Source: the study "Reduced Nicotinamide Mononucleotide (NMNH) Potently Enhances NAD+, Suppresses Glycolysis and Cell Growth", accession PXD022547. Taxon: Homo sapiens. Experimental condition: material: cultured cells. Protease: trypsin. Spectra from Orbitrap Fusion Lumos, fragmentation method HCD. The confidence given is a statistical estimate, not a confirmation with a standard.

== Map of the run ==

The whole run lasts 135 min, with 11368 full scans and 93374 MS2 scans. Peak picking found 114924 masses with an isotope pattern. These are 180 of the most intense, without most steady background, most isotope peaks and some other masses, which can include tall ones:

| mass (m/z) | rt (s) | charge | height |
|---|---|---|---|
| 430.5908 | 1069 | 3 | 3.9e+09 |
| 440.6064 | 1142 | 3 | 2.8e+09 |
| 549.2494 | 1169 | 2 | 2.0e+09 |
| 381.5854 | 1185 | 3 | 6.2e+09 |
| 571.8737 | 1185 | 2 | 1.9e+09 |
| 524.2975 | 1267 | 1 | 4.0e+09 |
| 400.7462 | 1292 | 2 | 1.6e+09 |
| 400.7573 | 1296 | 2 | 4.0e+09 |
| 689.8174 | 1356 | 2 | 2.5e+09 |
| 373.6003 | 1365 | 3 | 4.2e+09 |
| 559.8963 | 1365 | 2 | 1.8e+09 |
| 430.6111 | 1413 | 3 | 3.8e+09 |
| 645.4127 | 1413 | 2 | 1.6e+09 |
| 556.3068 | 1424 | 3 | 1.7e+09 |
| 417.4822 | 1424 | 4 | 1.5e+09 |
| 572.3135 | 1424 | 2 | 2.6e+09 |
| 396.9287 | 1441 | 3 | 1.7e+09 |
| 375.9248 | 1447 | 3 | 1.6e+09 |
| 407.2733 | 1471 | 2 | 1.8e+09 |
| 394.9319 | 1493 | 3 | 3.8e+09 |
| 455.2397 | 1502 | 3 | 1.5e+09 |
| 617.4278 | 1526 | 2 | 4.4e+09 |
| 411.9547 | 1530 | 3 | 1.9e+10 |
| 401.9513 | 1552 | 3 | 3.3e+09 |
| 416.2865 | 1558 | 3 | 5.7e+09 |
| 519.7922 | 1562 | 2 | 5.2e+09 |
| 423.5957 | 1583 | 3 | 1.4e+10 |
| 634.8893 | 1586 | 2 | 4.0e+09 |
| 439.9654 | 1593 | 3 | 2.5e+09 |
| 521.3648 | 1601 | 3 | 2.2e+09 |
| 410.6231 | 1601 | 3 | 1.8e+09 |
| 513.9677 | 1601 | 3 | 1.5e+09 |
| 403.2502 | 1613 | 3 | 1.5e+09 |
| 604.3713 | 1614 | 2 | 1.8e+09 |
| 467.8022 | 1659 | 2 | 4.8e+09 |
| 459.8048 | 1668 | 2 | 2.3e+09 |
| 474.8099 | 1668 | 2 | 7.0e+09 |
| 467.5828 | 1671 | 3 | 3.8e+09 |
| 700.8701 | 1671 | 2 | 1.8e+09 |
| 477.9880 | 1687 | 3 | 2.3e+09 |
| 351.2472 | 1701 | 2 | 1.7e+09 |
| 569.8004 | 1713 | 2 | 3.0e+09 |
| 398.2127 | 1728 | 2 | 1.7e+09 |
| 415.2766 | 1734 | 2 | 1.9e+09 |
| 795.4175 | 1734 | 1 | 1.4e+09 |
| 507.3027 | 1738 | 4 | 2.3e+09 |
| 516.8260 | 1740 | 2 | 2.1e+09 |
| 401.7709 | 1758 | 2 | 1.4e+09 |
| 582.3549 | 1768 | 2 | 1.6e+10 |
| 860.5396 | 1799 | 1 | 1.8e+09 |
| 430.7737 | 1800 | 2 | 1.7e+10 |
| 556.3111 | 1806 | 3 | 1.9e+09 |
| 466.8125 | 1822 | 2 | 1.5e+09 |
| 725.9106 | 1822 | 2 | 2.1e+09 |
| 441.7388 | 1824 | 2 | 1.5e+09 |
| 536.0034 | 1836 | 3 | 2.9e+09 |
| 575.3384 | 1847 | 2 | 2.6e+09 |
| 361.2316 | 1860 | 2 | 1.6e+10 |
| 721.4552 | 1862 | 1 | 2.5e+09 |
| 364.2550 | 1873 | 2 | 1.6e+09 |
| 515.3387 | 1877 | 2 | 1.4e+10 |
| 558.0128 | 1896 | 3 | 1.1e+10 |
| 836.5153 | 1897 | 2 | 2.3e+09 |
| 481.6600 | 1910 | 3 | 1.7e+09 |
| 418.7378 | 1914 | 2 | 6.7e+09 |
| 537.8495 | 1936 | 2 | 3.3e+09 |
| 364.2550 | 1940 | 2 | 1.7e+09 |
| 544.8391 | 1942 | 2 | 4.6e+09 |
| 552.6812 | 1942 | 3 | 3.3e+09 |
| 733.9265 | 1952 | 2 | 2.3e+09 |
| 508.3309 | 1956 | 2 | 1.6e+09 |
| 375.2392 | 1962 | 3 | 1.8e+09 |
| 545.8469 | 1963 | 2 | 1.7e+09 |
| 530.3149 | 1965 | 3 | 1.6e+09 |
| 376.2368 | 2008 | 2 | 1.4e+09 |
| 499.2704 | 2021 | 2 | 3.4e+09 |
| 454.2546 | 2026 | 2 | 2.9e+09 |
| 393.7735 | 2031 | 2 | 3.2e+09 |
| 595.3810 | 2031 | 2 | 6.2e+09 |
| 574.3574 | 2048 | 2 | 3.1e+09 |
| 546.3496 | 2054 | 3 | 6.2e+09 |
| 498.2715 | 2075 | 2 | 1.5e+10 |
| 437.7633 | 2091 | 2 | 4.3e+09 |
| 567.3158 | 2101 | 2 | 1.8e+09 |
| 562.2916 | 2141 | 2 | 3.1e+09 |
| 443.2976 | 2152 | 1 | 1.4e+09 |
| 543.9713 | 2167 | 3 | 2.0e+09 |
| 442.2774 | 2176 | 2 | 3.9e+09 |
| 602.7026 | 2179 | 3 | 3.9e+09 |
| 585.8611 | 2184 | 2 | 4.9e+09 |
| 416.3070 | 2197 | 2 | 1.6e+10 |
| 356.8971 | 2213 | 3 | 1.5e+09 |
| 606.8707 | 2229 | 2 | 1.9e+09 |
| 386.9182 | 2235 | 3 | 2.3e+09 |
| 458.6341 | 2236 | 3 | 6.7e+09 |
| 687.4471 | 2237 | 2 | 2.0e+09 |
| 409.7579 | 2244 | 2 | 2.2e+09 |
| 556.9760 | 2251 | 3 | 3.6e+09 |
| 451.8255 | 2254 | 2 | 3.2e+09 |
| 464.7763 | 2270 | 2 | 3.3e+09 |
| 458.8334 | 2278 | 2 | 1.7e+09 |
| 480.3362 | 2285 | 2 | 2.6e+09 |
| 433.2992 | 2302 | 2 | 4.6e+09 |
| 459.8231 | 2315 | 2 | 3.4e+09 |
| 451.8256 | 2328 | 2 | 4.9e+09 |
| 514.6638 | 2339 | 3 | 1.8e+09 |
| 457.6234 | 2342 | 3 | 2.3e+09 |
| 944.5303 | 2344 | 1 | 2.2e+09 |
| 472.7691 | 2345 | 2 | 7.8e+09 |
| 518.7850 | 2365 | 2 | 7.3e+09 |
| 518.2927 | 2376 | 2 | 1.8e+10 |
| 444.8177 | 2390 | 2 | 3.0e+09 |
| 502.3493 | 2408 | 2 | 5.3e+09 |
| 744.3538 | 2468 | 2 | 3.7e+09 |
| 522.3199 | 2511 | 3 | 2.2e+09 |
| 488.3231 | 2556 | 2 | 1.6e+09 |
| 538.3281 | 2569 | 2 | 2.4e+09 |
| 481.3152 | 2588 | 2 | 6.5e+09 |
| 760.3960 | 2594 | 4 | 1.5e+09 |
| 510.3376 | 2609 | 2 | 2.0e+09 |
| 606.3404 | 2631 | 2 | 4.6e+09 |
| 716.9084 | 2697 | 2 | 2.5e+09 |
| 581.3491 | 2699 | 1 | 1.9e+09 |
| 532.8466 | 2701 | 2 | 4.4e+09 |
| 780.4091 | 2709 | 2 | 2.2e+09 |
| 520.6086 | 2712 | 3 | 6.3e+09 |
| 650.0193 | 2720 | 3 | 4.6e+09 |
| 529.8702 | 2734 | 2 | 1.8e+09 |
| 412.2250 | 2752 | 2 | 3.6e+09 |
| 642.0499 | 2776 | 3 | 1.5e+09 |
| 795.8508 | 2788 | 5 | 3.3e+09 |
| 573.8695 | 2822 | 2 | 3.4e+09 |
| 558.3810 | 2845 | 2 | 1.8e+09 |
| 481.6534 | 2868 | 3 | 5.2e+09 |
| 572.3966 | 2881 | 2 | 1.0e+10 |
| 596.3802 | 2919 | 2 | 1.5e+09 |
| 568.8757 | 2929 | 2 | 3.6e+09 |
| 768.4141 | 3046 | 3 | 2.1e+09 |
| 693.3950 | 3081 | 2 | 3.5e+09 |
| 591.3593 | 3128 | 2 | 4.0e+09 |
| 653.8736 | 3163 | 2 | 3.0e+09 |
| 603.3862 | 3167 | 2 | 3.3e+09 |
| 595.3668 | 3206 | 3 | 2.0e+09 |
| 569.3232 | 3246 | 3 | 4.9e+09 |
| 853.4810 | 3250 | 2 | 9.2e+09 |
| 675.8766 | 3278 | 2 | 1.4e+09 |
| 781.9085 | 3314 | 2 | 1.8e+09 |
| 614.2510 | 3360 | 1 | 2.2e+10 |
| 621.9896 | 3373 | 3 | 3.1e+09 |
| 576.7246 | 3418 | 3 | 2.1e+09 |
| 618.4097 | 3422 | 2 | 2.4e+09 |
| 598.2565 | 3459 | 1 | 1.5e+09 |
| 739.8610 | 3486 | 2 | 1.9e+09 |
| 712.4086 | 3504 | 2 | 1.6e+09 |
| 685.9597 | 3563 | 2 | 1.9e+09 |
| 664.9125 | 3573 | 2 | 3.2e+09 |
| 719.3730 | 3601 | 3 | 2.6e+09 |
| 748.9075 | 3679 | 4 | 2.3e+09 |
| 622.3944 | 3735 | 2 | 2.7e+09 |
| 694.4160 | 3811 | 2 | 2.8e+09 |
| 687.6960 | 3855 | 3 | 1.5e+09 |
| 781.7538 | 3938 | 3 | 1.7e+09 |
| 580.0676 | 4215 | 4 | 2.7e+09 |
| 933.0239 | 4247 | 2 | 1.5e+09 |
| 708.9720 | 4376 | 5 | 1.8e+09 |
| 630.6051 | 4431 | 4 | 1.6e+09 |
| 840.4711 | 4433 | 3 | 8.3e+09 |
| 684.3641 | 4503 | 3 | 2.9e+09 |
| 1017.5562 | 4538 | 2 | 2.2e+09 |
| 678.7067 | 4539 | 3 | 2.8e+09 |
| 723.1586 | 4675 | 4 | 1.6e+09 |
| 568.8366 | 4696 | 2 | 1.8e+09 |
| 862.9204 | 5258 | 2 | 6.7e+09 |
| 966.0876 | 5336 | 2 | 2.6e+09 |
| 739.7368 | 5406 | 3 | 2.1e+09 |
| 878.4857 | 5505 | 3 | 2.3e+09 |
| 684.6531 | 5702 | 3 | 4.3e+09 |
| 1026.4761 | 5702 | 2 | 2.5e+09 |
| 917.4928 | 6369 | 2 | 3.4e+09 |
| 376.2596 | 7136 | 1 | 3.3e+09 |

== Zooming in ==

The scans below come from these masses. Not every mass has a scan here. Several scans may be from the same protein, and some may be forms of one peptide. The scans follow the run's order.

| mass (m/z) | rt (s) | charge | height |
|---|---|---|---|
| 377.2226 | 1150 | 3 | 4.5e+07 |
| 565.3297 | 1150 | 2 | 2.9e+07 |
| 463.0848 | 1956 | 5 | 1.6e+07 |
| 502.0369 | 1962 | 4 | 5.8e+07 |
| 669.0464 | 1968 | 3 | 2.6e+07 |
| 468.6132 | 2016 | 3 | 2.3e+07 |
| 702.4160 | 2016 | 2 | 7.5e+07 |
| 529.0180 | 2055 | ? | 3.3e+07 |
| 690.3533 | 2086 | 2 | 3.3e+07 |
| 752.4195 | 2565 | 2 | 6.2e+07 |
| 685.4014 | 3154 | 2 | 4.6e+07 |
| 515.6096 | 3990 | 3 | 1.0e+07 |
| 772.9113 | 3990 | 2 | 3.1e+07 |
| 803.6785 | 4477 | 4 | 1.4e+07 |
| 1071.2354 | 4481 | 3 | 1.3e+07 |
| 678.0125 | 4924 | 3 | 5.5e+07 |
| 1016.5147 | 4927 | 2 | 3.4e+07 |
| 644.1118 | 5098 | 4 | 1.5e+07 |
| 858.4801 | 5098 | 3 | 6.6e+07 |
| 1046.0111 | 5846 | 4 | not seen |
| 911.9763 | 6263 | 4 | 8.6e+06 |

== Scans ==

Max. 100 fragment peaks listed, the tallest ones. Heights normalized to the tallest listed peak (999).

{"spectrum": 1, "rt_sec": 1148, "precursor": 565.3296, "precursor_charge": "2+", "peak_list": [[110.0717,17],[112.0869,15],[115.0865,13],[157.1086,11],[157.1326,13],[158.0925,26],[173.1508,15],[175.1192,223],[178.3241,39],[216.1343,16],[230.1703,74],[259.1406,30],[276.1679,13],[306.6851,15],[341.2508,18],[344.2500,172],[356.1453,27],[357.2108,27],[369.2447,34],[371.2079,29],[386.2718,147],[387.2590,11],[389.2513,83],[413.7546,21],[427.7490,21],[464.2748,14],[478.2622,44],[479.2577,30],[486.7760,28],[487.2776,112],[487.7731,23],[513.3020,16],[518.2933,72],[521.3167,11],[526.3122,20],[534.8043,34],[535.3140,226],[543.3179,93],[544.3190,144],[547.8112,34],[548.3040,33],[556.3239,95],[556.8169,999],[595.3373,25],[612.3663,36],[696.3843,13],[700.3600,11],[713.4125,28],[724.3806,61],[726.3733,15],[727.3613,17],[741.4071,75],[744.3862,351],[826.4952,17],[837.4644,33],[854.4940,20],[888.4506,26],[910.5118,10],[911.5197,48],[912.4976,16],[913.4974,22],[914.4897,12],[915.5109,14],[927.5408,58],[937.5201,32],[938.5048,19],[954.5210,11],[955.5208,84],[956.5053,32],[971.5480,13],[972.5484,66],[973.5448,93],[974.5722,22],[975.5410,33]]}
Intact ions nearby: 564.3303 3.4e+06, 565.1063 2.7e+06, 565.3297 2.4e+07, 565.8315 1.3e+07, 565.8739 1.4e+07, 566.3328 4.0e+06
Plausible peptides:
* [TMT6plex]-RPEEITR, probability 98%
Fragment matches:
556.8169,precursor-NH3++
744.3862,y6
175.1192,y1
386.2718,b1
556.3239,precursor-H2O++
389.2513,y3
741.4071,b4
230.1703,intact tag
518.2933,y4
724.3806,b4-NH3
612.3663,b3
837.4644,b5-NH3
259.1406,y2-NH3
371.2079,b4++
713.4125,a4
356.1453,PEE internal
158.0925,y1-NH3
595.3373,b3-NH3
427.7490,b5++
854.4940,b5
826.4952,a5
727.3613,y6-NH3
726.3733,y6-H2O
112.0869,imm. R-NH3
276.1679,y2
157.1086,y1-H2O

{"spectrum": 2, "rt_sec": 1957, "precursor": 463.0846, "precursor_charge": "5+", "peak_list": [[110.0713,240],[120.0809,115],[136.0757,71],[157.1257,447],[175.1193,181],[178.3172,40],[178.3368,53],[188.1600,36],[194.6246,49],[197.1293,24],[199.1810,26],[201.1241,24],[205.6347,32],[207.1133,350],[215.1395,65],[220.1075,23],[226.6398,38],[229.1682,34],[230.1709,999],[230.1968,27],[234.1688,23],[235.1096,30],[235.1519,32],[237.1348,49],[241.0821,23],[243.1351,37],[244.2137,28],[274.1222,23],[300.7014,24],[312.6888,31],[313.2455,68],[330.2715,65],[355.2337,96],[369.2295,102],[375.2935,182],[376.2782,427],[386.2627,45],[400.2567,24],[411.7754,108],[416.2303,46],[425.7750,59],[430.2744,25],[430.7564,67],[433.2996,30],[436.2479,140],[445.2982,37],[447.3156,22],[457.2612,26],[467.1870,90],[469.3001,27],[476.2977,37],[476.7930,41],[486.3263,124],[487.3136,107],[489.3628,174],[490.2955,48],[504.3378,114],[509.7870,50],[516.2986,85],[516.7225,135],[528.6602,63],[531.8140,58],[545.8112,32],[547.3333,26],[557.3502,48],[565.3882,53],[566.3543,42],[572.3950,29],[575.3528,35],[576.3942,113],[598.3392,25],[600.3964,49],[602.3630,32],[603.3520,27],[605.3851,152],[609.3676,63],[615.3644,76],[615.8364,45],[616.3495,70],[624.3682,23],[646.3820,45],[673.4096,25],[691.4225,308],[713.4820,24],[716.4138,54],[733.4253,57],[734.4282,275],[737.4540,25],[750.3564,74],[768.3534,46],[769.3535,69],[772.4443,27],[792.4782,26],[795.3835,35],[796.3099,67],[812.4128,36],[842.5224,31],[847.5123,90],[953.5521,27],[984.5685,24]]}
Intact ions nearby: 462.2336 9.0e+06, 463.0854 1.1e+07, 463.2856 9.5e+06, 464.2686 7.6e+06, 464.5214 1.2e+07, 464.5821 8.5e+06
Plausible peptides:
* K[TMT6plex]QEILEK[TMT6plex]HIETQK[TMT6plex], probability 50%
* [TMT6plex]-KQEILEK[TMT6plex]HIETQK[TMT6plex], probability 50%
The fragments leave the site open.
Fragment matches, assuming the first:
230.1709,intact tag
376.2782,y1
734.4282,y4
110.0713,imm. H
605.3851,y3
486.3263,b2
504.3378,y2
487.3136,y2-NH3
847.5123,y5
615.3644,b3
330.2715,a1
609.3676,y11+++
528.6602,y9+++
716.4138,y4-H2O
600.3964,LEK[TMT6plex] internal
566.3543,y10+++
476.7930,b6-H2O++
235.1519,b2-NH3++
953.5521,b6-NH3
469.3001,b2-NH3
792.4782,y9++
598.3392,b3-NH3
737.4540,LEK[TMT6plex]H internal
713.4820,ILEK[TMT6plex] internal
984.5685,y6
624.3682,EK[TMT6plex]H internal

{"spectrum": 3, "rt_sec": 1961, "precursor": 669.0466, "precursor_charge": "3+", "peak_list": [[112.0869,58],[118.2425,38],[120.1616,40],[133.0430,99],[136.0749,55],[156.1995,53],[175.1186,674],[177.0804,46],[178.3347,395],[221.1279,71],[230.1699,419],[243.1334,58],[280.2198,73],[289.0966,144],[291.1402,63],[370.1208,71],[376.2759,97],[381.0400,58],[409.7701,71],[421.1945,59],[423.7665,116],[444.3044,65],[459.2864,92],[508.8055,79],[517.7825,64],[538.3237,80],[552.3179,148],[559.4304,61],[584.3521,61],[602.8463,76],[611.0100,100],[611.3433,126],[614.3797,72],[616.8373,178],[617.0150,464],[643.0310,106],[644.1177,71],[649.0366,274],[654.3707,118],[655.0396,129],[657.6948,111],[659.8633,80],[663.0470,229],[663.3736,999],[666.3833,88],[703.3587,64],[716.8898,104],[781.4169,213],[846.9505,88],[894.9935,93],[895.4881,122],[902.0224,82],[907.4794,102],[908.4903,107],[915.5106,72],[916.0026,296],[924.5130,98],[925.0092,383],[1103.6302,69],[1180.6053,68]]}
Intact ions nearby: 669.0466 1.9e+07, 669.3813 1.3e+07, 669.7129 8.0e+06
Plausible peptides:
* [TMT6plex]-K[TMT6plex]MQAGEEVTELRR, probability 99%
Fragment matches:
663.3736,precursor-NH3+++
175.1186,y1
230.1699,intact tag
916.0026,b12++
663.0470,precursor-H2O+++
781.4169,b10++
616.8373,b7++
552.3179,b6++
423.7665,b3++
716.8898,b9++
459.2864,b4++
1103.6302,b6
444.3044,y3
559.4304,a1
112.0869,imm. R-NH3

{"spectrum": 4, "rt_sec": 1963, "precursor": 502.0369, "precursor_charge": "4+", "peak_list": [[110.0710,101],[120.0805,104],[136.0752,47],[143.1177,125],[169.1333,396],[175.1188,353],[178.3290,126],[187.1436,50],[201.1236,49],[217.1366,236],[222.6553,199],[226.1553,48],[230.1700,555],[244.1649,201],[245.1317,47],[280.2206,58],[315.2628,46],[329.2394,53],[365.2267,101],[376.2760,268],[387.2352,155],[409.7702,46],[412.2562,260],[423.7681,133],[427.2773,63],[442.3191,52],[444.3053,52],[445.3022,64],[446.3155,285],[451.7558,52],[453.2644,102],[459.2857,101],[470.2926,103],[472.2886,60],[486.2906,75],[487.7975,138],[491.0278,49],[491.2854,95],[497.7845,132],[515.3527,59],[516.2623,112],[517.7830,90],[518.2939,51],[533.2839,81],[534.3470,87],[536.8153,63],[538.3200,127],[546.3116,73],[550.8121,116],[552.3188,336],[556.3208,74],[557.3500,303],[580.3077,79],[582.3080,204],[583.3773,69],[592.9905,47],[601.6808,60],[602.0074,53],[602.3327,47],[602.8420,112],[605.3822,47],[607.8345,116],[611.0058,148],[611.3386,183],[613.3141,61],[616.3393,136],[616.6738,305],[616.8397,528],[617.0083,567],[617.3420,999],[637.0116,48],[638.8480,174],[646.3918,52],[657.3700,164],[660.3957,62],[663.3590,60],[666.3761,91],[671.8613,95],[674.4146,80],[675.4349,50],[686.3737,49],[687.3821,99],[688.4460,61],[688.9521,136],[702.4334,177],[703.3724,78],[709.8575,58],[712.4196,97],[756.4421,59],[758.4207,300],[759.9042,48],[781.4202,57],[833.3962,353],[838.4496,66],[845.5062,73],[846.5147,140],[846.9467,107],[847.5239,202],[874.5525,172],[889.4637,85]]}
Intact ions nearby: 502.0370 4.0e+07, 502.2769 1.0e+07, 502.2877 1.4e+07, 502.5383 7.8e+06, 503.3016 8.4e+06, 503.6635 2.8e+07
The same neutral mass as scan 3, in a different charge state and at about the same time. The peaks in common include that scan's b3++, b4++, b6++, b7++, b10++, y1 and y3.
Plausible peptides:
* [TMT6plex]-K[TMT6plex]MQAGEEVTELRR, probability 99%
Fragment matches:
230.1700,intact tag
616.8397,b7++
175.1188,y1
552.3188,b6++
222.6553,y3++
611.3386,b12+++ 13C
657.3700,y5-NH3
387.2352,y6++
611.0058,b12+++
487.7975,b5++
423.7681,b3++
497.7845,precursor-NH3++++
607.8345,b7-H2O++
459.2857,b4++
666.3761,b8++
580.3077,y10++
556.3208,y4-NH3
427.2773,y3-NH3
756.4421,y6-NH3
709.8575,y12++
781.4202,b10++
444.3053,y3
451.7558,y7++

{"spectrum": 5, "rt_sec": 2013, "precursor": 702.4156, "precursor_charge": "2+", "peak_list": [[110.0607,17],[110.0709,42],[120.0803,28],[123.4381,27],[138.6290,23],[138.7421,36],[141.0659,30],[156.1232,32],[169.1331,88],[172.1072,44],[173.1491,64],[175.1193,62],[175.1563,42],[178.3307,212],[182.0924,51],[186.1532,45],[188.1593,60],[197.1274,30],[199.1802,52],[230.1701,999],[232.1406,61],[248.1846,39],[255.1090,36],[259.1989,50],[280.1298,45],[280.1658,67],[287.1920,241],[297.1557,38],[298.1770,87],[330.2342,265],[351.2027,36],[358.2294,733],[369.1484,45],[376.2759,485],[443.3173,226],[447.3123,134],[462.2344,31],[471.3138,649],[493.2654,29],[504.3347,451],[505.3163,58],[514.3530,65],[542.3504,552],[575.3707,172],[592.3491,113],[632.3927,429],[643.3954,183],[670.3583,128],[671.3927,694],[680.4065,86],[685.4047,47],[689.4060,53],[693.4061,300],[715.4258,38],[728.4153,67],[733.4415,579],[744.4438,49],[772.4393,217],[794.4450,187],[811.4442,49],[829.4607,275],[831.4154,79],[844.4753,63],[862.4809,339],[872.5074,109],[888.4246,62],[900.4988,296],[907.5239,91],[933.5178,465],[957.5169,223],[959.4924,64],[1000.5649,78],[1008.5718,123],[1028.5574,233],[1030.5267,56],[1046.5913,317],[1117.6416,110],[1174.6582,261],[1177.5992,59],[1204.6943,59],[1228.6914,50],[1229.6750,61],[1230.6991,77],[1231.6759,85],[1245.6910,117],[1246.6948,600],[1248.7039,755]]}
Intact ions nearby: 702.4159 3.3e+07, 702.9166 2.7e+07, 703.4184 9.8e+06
Plausible peptides:
* [TMT6plex]-GALAETGAGAK[TMT6plex], probability 99%
Fragment matches:
230.1701,intact tag
358.2294,b2
671.3927,b5
471.3138,b3
733.4415,y6
542.3504,b4
376.2759,y1
933.5178,y8
504.3347,y3
632.3927,y5
862.4809,y7
693.4061,precursor-H2O++
900.4988,b8
829.4607,b7
330.2342,a2
287.1920,b1
1028.5574,b10
443.3173,a3
957.5169,b9
772.4393,b6
643.3954,a5
575.3707,y4
447.3123,y2
1117.6416,y10
872.5074,a8
1000.5649,a10
514.3530,a4
844.4753,y7-H2O
259.1989,a1
811.4442,b7-H2O
744.4438,a6
715.4258,y6-H2O

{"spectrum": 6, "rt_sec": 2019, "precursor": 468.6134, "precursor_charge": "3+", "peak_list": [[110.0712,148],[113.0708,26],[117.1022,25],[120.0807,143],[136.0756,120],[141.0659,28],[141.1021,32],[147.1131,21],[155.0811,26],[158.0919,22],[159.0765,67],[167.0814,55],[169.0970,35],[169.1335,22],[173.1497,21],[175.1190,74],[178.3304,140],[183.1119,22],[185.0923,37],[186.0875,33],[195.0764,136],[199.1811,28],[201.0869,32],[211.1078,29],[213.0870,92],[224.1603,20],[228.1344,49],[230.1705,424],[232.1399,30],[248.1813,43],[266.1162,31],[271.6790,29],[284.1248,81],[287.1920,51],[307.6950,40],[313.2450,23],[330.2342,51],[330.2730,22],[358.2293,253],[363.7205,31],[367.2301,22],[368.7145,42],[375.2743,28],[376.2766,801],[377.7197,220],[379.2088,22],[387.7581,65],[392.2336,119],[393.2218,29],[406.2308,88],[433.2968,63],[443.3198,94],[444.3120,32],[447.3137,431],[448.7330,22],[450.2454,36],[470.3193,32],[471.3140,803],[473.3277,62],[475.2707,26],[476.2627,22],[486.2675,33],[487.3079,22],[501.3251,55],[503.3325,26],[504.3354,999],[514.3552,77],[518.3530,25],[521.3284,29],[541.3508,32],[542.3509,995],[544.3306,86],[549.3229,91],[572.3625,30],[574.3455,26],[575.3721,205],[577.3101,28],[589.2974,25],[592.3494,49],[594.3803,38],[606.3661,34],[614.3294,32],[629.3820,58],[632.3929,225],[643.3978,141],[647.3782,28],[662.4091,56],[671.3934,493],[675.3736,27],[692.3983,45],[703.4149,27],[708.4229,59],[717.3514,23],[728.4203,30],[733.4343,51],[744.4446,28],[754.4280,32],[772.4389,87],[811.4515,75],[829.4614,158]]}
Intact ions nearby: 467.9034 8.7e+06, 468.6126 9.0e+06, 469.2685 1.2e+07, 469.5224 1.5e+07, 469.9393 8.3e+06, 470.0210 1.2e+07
Same neutral mass as scan 5, at another charge and at about the same time. The peaks in common include that scan's b6, b7, y1, y2, y3, y4, y5 and y6.
Plausible peptides:
* [TMT6plex]-GALAETGAGAK[TMT6plex], probability 99%
Fragment matches:
504.3354,y3
542.3509,b4
471.3140,b3
376.2766,y1
671.3934,b5
447.3137,y2
230.1705,intact tag
358.2293,b2
632.3929,y5
575.3721,y4
829.4614,b7
643.3978,a5
443.3198,a3
772.4389,b6
514.3552,a4
811.4515,b7-H2O
159.0765,TG internal
287.1920,b1
330.2342,a2
733.4343,y6
186.0875,GAG internal
754.4280,b6-H2O
201.0869,AE internal
744.4446,a6
141.0659,TG-H2O internal
487.3079,y3-NH3
224.1603,y2++

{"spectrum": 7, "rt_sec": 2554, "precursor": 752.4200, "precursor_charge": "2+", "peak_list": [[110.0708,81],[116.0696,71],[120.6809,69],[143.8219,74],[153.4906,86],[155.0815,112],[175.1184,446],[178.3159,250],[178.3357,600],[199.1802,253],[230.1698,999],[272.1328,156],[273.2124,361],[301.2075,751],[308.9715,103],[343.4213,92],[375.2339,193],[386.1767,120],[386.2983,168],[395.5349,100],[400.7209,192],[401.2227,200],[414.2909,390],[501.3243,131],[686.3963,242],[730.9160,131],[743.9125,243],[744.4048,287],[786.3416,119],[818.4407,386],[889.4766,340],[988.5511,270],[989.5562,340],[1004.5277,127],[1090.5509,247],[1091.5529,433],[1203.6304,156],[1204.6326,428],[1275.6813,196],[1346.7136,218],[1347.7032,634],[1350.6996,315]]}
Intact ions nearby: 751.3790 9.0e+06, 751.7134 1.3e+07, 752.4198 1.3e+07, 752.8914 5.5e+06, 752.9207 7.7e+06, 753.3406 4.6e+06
Plausible peptides:
* [TMT6plex]-AISSTEAVLNNR, probability 99%
Fragment matches:
230.1698,intact tag
301.2075,b1
175.1184,y1
414.2909,b2
818.4407,b6
273.2124,a1
889.4766,b7
988.5511,b8
1090.5509,y10
743.9125,precursor-NH3++
686.3963,y6
386.2983,a2
1203.6304,y11
272.1328,y2-NH3
501.3243,b3
386.1767,y3-NH3

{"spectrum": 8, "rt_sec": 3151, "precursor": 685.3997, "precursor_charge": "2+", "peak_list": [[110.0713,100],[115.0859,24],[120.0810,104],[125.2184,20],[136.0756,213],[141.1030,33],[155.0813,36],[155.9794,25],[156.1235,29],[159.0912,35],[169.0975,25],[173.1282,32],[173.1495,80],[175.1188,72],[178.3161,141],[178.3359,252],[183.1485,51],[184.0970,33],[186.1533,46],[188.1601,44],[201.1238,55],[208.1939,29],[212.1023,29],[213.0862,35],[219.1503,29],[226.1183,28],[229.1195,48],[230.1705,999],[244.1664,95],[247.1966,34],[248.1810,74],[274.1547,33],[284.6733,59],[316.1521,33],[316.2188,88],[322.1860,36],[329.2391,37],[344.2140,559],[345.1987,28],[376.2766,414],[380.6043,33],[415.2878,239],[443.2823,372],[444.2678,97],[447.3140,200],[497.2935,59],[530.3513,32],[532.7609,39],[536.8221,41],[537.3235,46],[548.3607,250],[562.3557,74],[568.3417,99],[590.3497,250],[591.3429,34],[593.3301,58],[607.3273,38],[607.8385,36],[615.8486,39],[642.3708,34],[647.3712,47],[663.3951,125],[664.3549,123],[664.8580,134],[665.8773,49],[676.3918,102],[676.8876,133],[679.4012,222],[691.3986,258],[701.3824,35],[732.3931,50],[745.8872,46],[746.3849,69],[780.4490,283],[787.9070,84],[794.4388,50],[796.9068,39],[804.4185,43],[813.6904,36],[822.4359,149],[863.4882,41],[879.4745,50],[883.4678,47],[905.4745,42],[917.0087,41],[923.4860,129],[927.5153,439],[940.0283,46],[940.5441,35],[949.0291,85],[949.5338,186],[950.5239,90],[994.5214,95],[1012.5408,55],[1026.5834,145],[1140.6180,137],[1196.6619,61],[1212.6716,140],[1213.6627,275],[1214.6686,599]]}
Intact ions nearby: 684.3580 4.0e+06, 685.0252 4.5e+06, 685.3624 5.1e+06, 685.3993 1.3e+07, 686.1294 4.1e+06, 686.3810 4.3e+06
Plausible peptides:
* [TMT6plex]-NVFTMTAK[TMT6plex], probability 99%
Fragment matches:
230.1705,intact tag
344.2140,b1
927.5153,y6
376.2766,y1
443.2823,b2
780.4490,y5
691.3986,b4
590.3497,b3
548.3607,y3
415.2878,a2
679.4012,y4
447.3140,y2
822.4359,b5
1026.5834,y7
676.8876,precursor-NH3++
923.4860,b6
120.0810,imm. F
676.3918,precursor-H2O++
994.5214,b7
316.2188,a1
562.3557,a3
794.4388,a5
804.4185,b5-H2O
905.4745,b6-H2O
530.3513,y3-H2O

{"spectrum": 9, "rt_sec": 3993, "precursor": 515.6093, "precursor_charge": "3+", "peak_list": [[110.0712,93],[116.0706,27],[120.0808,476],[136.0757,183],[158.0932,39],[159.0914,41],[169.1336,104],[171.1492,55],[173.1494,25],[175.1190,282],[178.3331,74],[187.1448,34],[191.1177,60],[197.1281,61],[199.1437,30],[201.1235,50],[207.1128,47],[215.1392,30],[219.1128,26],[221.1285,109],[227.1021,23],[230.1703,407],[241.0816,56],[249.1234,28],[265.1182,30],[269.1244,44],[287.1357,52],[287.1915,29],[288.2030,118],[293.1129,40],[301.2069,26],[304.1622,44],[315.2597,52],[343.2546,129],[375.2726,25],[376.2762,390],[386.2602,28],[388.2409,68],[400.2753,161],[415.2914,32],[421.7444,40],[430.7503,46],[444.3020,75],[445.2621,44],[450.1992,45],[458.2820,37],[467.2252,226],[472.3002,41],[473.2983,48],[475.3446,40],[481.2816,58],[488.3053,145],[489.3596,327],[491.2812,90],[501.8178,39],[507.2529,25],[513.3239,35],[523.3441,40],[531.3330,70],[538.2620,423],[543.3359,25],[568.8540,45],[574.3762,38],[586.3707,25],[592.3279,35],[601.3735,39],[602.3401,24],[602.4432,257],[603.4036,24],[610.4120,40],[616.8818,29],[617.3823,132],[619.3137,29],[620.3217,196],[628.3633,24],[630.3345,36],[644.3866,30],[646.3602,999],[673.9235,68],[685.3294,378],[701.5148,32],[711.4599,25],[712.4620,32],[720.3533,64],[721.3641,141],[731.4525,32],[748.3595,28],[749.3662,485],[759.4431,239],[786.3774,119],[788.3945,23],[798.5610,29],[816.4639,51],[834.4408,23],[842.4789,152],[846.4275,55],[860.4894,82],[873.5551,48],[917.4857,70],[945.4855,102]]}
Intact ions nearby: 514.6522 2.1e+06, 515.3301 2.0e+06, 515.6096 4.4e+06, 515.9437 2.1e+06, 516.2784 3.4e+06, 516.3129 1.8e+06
Plausible peptides:
* [TMT6plex]-LTSDLTFAYER, probability 99%
Fragment matches:
646.3602,b4
120.0808,imm. F
538.2620,y4
230.1703,intact tag
685.3294,y5
175.1190,y1
759.4431,b5
467.2252,y3
136.0757,imm. Y
842.4789,b6-H2O
343.2546,b1
786.3774,y6
221.1285,TF-CO internal
860.4894,b6
444.3020,b2
531.3330,b3
197.1281,LT-H2O internal
191.1177,FA-CO internal
315.2597,a1
287.1357,y2-NH3
450.1992,y3-NH3
304.1622,y2
293.1129,YE internal
158.0932,y1-NH3
513.3239,b3-H2O
187.1448,LT-CO internal
731.4525,a5
215.1392,LT internal
265.1182,YE-CO internal
249.1234,TF internal
219.1128,FA internal
Probable second peptide in the scan: [TMT6plex]-GGFEEPVLLK[TMT6plex], charge 3, m/z 516.31; its peaks: y1 376.2762, y2 489.3596, b3 491.2812, y3 602.4432, b4 620.3217, y4 701.5148, b5 749.3662, y5 798.5610, b7 945.4855

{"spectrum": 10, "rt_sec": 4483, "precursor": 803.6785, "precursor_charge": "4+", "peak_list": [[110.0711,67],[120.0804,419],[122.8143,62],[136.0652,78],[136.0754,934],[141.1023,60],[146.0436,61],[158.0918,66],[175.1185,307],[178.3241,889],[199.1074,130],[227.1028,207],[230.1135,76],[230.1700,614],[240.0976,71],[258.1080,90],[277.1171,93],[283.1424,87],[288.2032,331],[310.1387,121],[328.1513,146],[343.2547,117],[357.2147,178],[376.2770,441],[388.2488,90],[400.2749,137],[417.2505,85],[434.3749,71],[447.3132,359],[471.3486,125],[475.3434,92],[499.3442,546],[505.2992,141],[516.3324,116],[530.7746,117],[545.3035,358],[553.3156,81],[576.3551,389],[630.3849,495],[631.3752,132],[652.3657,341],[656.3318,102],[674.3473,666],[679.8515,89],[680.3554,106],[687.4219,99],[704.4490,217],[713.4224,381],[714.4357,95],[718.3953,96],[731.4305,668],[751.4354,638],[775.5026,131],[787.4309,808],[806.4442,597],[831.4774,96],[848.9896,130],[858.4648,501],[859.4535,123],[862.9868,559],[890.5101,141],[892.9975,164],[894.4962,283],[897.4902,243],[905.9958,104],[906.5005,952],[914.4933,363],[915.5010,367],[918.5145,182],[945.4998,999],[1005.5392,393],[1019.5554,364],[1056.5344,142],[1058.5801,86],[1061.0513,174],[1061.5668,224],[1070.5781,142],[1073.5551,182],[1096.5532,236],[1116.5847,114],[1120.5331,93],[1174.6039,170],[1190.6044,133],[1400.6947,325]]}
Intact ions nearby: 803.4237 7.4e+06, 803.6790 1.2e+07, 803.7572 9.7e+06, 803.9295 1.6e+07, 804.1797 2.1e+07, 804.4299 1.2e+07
Plausible peptides:
* [TMT6plex]-LGVMTYSDTGK[TMT6plex]LSPETQSAIEQEIR, probability 99%
Fragment matches:
945.4998,y8
906.5005,b13++
136.0754,imm. Y
787.4309,y6
731.4305,b5
674.3473,y5
230.1700,intact tag
806.4442,b11++
862.9868,b12++
499.3442,b3
858.4648,y7
630.3849,b4
713.4224,b5-H2O
1019.5554,b15++
545.3035,y4
288.2032,y2
1400.6947,y12
175.1185,y1
894.4962,b6
897.4902,b13-H2O++
1096.5532,b8
1061.5668,b16-NH3++
227.1028,PE internal
1073.5551,y9
1174.6039,y10
328.1513,PET internal
1056.5344,y9-NH3
400.2749,b2
199.1074,PE-CO internal
471.3486,a3
310.1387,PET-H2O internal
343.2547,b1
516.3324,TGK[TMT6plex] internal
656.3318,y5-H2O
258.1080,EQ internal
1058.5801,y17++
417.2505,y3
230.1135,TQ internal
240.0976,EQ-H2O internal
158.0918,y1-NH3

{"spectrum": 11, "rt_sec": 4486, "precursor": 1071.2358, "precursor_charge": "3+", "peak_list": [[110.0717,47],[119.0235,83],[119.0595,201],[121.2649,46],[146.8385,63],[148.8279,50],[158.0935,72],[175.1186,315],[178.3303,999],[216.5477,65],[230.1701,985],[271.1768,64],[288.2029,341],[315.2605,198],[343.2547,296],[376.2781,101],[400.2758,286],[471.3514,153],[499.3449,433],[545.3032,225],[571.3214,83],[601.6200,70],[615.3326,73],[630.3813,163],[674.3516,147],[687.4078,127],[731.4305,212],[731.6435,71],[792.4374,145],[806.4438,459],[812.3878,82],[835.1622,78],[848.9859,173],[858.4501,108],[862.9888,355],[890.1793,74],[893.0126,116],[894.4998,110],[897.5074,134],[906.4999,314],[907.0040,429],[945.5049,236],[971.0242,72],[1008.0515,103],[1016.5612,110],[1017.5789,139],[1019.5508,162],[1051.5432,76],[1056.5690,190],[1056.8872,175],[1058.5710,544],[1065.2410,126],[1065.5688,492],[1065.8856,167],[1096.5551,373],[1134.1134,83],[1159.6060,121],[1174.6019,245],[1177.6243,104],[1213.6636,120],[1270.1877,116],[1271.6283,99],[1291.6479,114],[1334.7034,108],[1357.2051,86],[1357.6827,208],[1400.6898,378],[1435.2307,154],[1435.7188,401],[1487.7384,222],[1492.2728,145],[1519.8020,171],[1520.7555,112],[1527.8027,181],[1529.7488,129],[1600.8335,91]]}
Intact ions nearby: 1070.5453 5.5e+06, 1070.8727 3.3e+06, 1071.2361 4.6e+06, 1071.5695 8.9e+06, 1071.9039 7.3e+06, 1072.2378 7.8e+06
The same neutral mass as scan 10, in a different charge state and at about the same time. Shared peaks include that scan's y1, y2, y4, y5, y8, y10, y12 and y17++.
Plausible peptides:
* [TMT6plex]-LGVMTYSDTGK[TMT6plex]LSPETQSAIEQEIR, probability 99%
Fragment matches:
230.1701,intact tag
1058.5710,y17++
1065.5688,precursor-NH3+++
806.4438,b11++
499.3449,b3
907.0040,b13++ 13C
1400.6898,y12
1096.5551,b8
862.9888,b12++
288.2029,y2
175.1186,y1
906.4999,b13++
343.2547,b1
400.2758,b2
1174.6019,y10
945.5049,y8
545.3032,y4
1487.7384,y13
731.4305,b5
315.2605,a1
630.3813,b4
1019.5508,b15++
1435.2307,y24++
471.3514,a3
674.3516,y5
897.5074,b13-H2O++
1065.2410,precursor-H2O+++
1159.6060,y19++
1291.6479,y21++
894.4998,b6
1177.6243,b18++
1008.0515,y16++
1600.8335,y14
1357.2051,y22++
1134.1134,b17++
158.0935,y1-NH3
971.0242,y15-NH3++
271.1768,y2-NH3

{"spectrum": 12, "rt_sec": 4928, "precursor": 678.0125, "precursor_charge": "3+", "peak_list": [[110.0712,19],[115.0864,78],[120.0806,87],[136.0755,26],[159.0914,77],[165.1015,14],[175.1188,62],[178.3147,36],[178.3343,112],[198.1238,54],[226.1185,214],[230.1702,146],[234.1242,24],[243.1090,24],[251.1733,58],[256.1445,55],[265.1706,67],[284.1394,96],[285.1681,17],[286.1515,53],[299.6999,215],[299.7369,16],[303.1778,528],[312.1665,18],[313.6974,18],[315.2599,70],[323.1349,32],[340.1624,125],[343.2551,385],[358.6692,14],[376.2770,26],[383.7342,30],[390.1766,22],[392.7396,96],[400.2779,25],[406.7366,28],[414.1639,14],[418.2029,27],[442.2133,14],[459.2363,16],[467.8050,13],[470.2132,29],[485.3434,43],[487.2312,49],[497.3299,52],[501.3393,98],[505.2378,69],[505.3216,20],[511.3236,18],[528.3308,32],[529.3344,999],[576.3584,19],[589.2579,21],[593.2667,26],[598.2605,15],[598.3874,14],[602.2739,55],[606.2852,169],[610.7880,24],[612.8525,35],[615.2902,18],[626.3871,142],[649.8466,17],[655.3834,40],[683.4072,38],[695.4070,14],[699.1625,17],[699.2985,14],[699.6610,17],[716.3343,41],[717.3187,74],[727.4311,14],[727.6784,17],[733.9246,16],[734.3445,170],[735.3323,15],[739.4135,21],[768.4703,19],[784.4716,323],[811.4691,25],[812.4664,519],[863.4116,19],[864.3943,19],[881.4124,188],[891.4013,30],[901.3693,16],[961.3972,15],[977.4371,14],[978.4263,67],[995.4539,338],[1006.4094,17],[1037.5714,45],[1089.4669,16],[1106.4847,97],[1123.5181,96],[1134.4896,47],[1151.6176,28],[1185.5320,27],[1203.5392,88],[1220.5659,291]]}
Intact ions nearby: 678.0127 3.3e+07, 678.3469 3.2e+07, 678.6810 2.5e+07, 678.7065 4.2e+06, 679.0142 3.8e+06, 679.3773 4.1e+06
Plausible peptides:
* [TMT6plex]-LWPWPQNFQTSDQR, probability 99%
Fragment matches:
529.3344,b2
303.1778,y2
812.4664,b4
343.2551,b1
995.4539,y8
784.4716,a4
1220.5659,y10
226.1185,PQ internal
881.4124,y7
734.3445,y6
606.2852,y5
230.1702,intact tag
626.3871,b3
340.1624,PQN internal
501.3393,a2
1106.4847,y9-NH3
284.1394,WP internal
1123.5181,y9
1203.5392,y10-NH3
120.0806,imm. F
159.0914,imm. W
717.3187,y6-NH3
315.2599,a1
505.2378,y4
978.4263,y8-NH3
175.1188,y1
602.2739,y10-NH3++
256.1445,WP-CO internal
198.1238,PQ-CO internal
286.1515,y2-NH3
487.2312,y4-H2O
1037.5714,b6
716.3343,y6-H2O
1151.6176,b7
418.2029,y3
243.1090,QN internal
610.7880,y10++
390.1766,QNF internal
589.2579,y5-NH3
511.3236,b2-H2O
615.2902,PQNFQ internal
285.1681,y2-H2O
977.4371,y8-H2O
358.6692,y6-H2O++
598.3874,a3

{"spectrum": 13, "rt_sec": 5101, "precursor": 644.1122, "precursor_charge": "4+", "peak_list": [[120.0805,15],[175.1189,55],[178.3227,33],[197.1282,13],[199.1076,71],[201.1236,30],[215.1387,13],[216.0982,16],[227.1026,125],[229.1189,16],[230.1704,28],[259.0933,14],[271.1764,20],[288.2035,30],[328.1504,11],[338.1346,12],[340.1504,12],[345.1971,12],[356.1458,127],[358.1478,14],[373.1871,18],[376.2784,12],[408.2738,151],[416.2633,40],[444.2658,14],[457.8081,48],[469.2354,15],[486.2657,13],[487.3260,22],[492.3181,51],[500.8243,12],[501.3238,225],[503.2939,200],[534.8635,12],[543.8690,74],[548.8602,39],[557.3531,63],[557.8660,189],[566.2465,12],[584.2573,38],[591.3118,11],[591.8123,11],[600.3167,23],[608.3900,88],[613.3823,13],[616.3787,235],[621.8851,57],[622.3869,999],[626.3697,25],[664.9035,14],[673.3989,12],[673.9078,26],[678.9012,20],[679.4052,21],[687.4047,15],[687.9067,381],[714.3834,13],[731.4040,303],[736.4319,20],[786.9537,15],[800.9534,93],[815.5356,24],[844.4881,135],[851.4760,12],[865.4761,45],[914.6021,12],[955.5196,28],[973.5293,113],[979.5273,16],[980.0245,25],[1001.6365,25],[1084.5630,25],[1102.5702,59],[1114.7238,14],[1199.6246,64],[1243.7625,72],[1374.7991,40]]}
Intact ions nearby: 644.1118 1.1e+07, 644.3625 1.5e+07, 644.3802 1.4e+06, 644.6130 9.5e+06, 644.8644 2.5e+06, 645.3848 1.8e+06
Plausible peptides:
* [TMT6plex]-K[TMT6plex]LDVSIEMPEELDISQLR, probability 99%
Fragment matches:
622.3869,b7++
687.9067,b8++
731.4040,y6
616.3787,y5
501.3238,b5++
503.2939,y4
557.8660,b6++
408.2738,b3++
844.4881,y7
356.1458,PEE internal
227.1026,PE internal
973.5293,y8
800.9534,b10++
1243.7625,b7
199.1076,PE-CO internal
1199.6246,y10
1102.5702,y9
175.1189,y1
492.3181,b5-H2O++
457.8081,b4++
865.4761,b11++
416.2633,y3
1374.7991,b8
548.8602,b6-H2O++
584.2573,PEELD internal
288.2035,y2
201.1236,SI internal
230.1704,intact tag
955.5196,y8-H2O
1001.6365,b5
980.0245,b13++ 13C
1084.5630,y9-H2O
815.5356,b3
600.3167,y10++
679.4052,b8-H2O++ 13C
271.1764,y2-NH3
736.4319,b9++
678.9012,b8-H2O++
229.1189,LD internal
979.5273,b13++
216.0982,SQ internal
469.2354,y16++++
1114.7238,b6
259.0933,EE internal
714.3834,y6-NH3
486.2657,y4-NH3
613.3823,b7-H2O++
338.1346,PEE-H2O internal
914.6021,b4
591.8123,y10-H2O++ 13C
591.3118,y10-H2O++

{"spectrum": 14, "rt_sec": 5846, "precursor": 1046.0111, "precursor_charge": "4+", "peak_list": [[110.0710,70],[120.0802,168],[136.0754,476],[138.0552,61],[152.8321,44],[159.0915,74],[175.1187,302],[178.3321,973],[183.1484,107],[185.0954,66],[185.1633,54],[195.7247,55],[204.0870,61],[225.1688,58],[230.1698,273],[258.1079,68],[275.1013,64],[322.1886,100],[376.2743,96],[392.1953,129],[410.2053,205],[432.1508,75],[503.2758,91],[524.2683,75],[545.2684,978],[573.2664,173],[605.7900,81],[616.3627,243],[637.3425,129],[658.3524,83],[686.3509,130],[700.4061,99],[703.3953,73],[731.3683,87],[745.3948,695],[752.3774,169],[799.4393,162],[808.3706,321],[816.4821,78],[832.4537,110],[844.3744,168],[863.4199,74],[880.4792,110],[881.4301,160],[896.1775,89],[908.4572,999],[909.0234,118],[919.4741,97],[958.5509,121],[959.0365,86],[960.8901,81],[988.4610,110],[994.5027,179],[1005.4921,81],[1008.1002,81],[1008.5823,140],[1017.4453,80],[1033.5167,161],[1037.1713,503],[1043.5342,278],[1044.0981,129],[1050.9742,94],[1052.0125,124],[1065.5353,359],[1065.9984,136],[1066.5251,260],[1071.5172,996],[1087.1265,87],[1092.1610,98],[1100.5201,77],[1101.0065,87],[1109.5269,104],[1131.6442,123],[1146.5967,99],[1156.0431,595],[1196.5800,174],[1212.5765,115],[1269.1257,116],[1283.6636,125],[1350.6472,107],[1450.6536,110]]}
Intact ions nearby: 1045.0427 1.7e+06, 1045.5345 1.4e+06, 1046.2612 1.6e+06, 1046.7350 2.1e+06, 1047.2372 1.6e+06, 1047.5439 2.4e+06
Plausible peptides:
* [TMT6plex]-ESGLEYYPPSQYLLPILEQDGIENSRDSPDGPTDR with an M+1 precursor, probability 90%
Fragment matches:
908.4572,b6
1071.5172,b7
545.2684,y5
745.3948,b5
1156.0431,y21++
1037.1713,y28+++
136.0754,imm. Y
808.3706,y15++
175.1187,y1
230.1698,intact tag
410.2053,PPSQ internal
573.2664,PPSQY internal
844.3744,y8
686.3509,PPSQYL internal
1269.1257,y23++
1212.5765,y22++
1350.6472,y24++
1050.9742,y19++
258.1079,EQ internal

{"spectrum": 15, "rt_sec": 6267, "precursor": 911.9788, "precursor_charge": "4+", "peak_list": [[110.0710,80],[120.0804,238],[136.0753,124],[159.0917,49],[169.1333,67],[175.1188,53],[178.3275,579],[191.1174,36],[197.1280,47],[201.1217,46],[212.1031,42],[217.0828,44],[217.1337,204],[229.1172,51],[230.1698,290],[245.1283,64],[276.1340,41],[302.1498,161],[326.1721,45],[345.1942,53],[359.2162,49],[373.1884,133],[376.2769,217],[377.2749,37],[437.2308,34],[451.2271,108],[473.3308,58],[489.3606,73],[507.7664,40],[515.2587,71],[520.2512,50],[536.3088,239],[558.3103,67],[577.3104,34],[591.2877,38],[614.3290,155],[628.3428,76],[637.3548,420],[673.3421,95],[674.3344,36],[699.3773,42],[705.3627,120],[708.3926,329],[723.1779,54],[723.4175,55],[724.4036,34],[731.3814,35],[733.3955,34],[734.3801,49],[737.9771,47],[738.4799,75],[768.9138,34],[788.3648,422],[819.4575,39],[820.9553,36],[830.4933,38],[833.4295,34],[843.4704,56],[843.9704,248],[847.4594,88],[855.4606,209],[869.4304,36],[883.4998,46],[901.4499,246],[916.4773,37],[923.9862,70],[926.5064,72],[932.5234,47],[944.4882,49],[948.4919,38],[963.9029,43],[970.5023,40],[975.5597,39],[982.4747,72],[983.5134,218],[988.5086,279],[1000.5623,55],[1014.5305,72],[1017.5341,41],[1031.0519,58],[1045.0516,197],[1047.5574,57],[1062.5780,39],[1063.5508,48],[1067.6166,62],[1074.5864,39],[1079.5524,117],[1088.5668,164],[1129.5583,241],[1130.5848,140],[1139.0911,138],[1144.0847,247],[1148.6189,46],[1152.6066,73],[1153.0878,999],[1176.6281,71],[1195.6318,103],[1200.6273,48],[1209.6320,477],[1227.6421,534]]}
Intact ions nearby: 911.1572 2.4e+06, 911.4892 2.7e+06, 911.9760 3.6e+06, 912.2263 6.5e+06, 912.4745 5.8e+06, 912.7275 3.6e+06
Plausible peptides:
* [TMT6plex]-EAGADDILDISK[TMT6plex]C[Carbamidomethyl]ELSEIPFGAFATC[Carbamidomethyl]K[TMT6plex], probability 99%
Fragment matches:
1153.0878,b17++
1227.6421,y9
1209.6320,b18++
788.3648,b6
637.3548,y3
708.3926,y4
230.1698,intact tag
988.5086,b14++
843.9704,b12++
1144.0847,b17-H2O++
901.4499,b7
1129.5583,b9
536.3088,y2
120.0804,imm. F
983.5134,y7
376.2769,y1
855.4606,y5
217.1337,PF-CO internal
1045.0516,b15++
1088.5668,b16++
302.1498,PFG internal
614.3290,y9++
1130.5848,y8
373.1884,PFGA internal
1079.5524,b16-H2O++
673.3421,b5
1014.5305,b8
926.5064,y6
923.9862,b13++
558.3103,b4
245.1283,PF internal
229.1172,DI internal
359.2162,b1
1200.6273,b18-H2O++
217.0828,SE internal
276.1340,FGA internal

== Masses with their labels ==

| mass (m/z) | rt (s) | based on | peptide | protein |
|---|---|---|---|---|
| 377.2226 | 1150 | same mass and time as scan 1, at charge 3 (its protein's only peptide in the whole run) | [TMT6plex]-RPEEITR | MUC5AC (rests on one peptide) |
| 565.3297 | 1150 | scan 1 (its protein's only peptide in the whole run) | [TMT6plex]-RPEEITR | MUC5AC (rests on one peptide) |
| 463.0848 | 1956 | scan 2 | K[TMT6plex]QEILEK[TMT6plex]HIETQK[TMT6plex] (site uncertain) | RBM26 |
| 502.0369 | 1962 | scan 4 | [TMT6plex]-K[TMT6plex]MQAGEEVTELRR | RBM26 |
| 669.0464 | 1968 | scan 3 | [TMT6plex]-K[TMT6plex]MQAGEEVTELRR | RBM26 |
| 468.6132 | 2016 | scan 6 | [TMT6plex]-GALAETGAGAK[TMT6plex] | MRPS5 |
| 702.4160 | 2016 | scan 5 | [TMT6plex]-GALAETGAGAK[TMT6plex] | MRPS5 |
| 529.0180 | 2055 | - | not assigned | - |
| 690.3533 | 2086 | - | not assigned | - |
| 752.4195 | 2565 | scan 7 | [TMT6plex]-AISSTEAVLNNR | RBM26 (or a close relative) |
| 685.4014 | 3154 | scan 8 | [TMT6plex]-NVFTMTAK[TMT6plex] | MRPS5 |
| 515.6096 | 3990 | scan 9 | [TMT6plex]-LTSDLTFAYER | HEXA |
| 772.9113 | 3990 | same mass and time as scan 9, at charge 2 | [TMT6plex]-LTSDLTFAYER | HEXA |
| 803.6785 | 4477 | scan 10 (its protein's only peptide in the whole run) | [TMT6plex]-LGVMTYSDTGK[TMT6plex]LSPETQSAIEQEIR | YME1L1 (rests on one peptide) |
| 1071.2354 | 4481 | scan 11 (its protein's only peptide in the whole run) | [TMT6plex]-LGVMTYSDTGK[TMT6plex]LSPETQSAIEQEIR | YME1L1 (rests on one peptide) |
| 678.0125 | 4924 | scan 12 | [TMT6plex]-LWPWPQNFQTSDQR | HEXA |
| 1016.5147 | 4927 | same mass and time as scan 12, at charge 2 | [TMT6plex]-LWPWPQNFQTSDQR | HEXA |
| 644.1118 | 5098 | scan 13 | [TMT6plex]-K[TMT6plex]LDVSIEMPEELDISQLR | USP5 |
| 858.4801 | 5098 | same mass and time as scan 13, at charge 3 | [TMT6plex]-K[TMT6plex]LDVSIEMPEELDISQLR | USP5 |
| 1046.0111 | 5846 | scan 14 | [TMT6plex]-ESGLEYYPPSQYLLPILEQDGIENSRDSPDGPTDR with an M+1 precursor | LRSAM1 |
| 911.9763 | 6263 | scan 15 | [TMT6plex]-EAGADDILDISK[TMT6plex]C[Carbamidomethyl]ELSEIPFGAFATC[Carbamidomethyl]K[TMT6plex] | LRSAM1 |

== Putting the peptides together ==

- Scans 2, 3, 4 and 7: 3 peptides of RNA-binding protein 26 (RBM26, Q5T8P6). These scans cover residues 586-597, 741-753 and 824-836 of its 1007 residues. 1 of the peptides could also come from a close relative.
- Scans 5, 6 and 8: 2 peptides of Small ribosomal subunit protein uS5m (MRPS5, P82675). These scans cover residues 101-111 and 227-234 of its 430 residues.
- Scans 9 and 12: 2 peptides of Beta-hexosaminidase subunit alpha (HEXA, P06865). These scans cover residues 23-36 and 489-499 of its 529 residues.
- Scans 14 and 15: 2 peptides of E3 ubiquitin-protein ligase LRSAM1 (LRSAM1, Q6UWE0). These scans cover residues 27-53 and 207-241 of its 723 residues.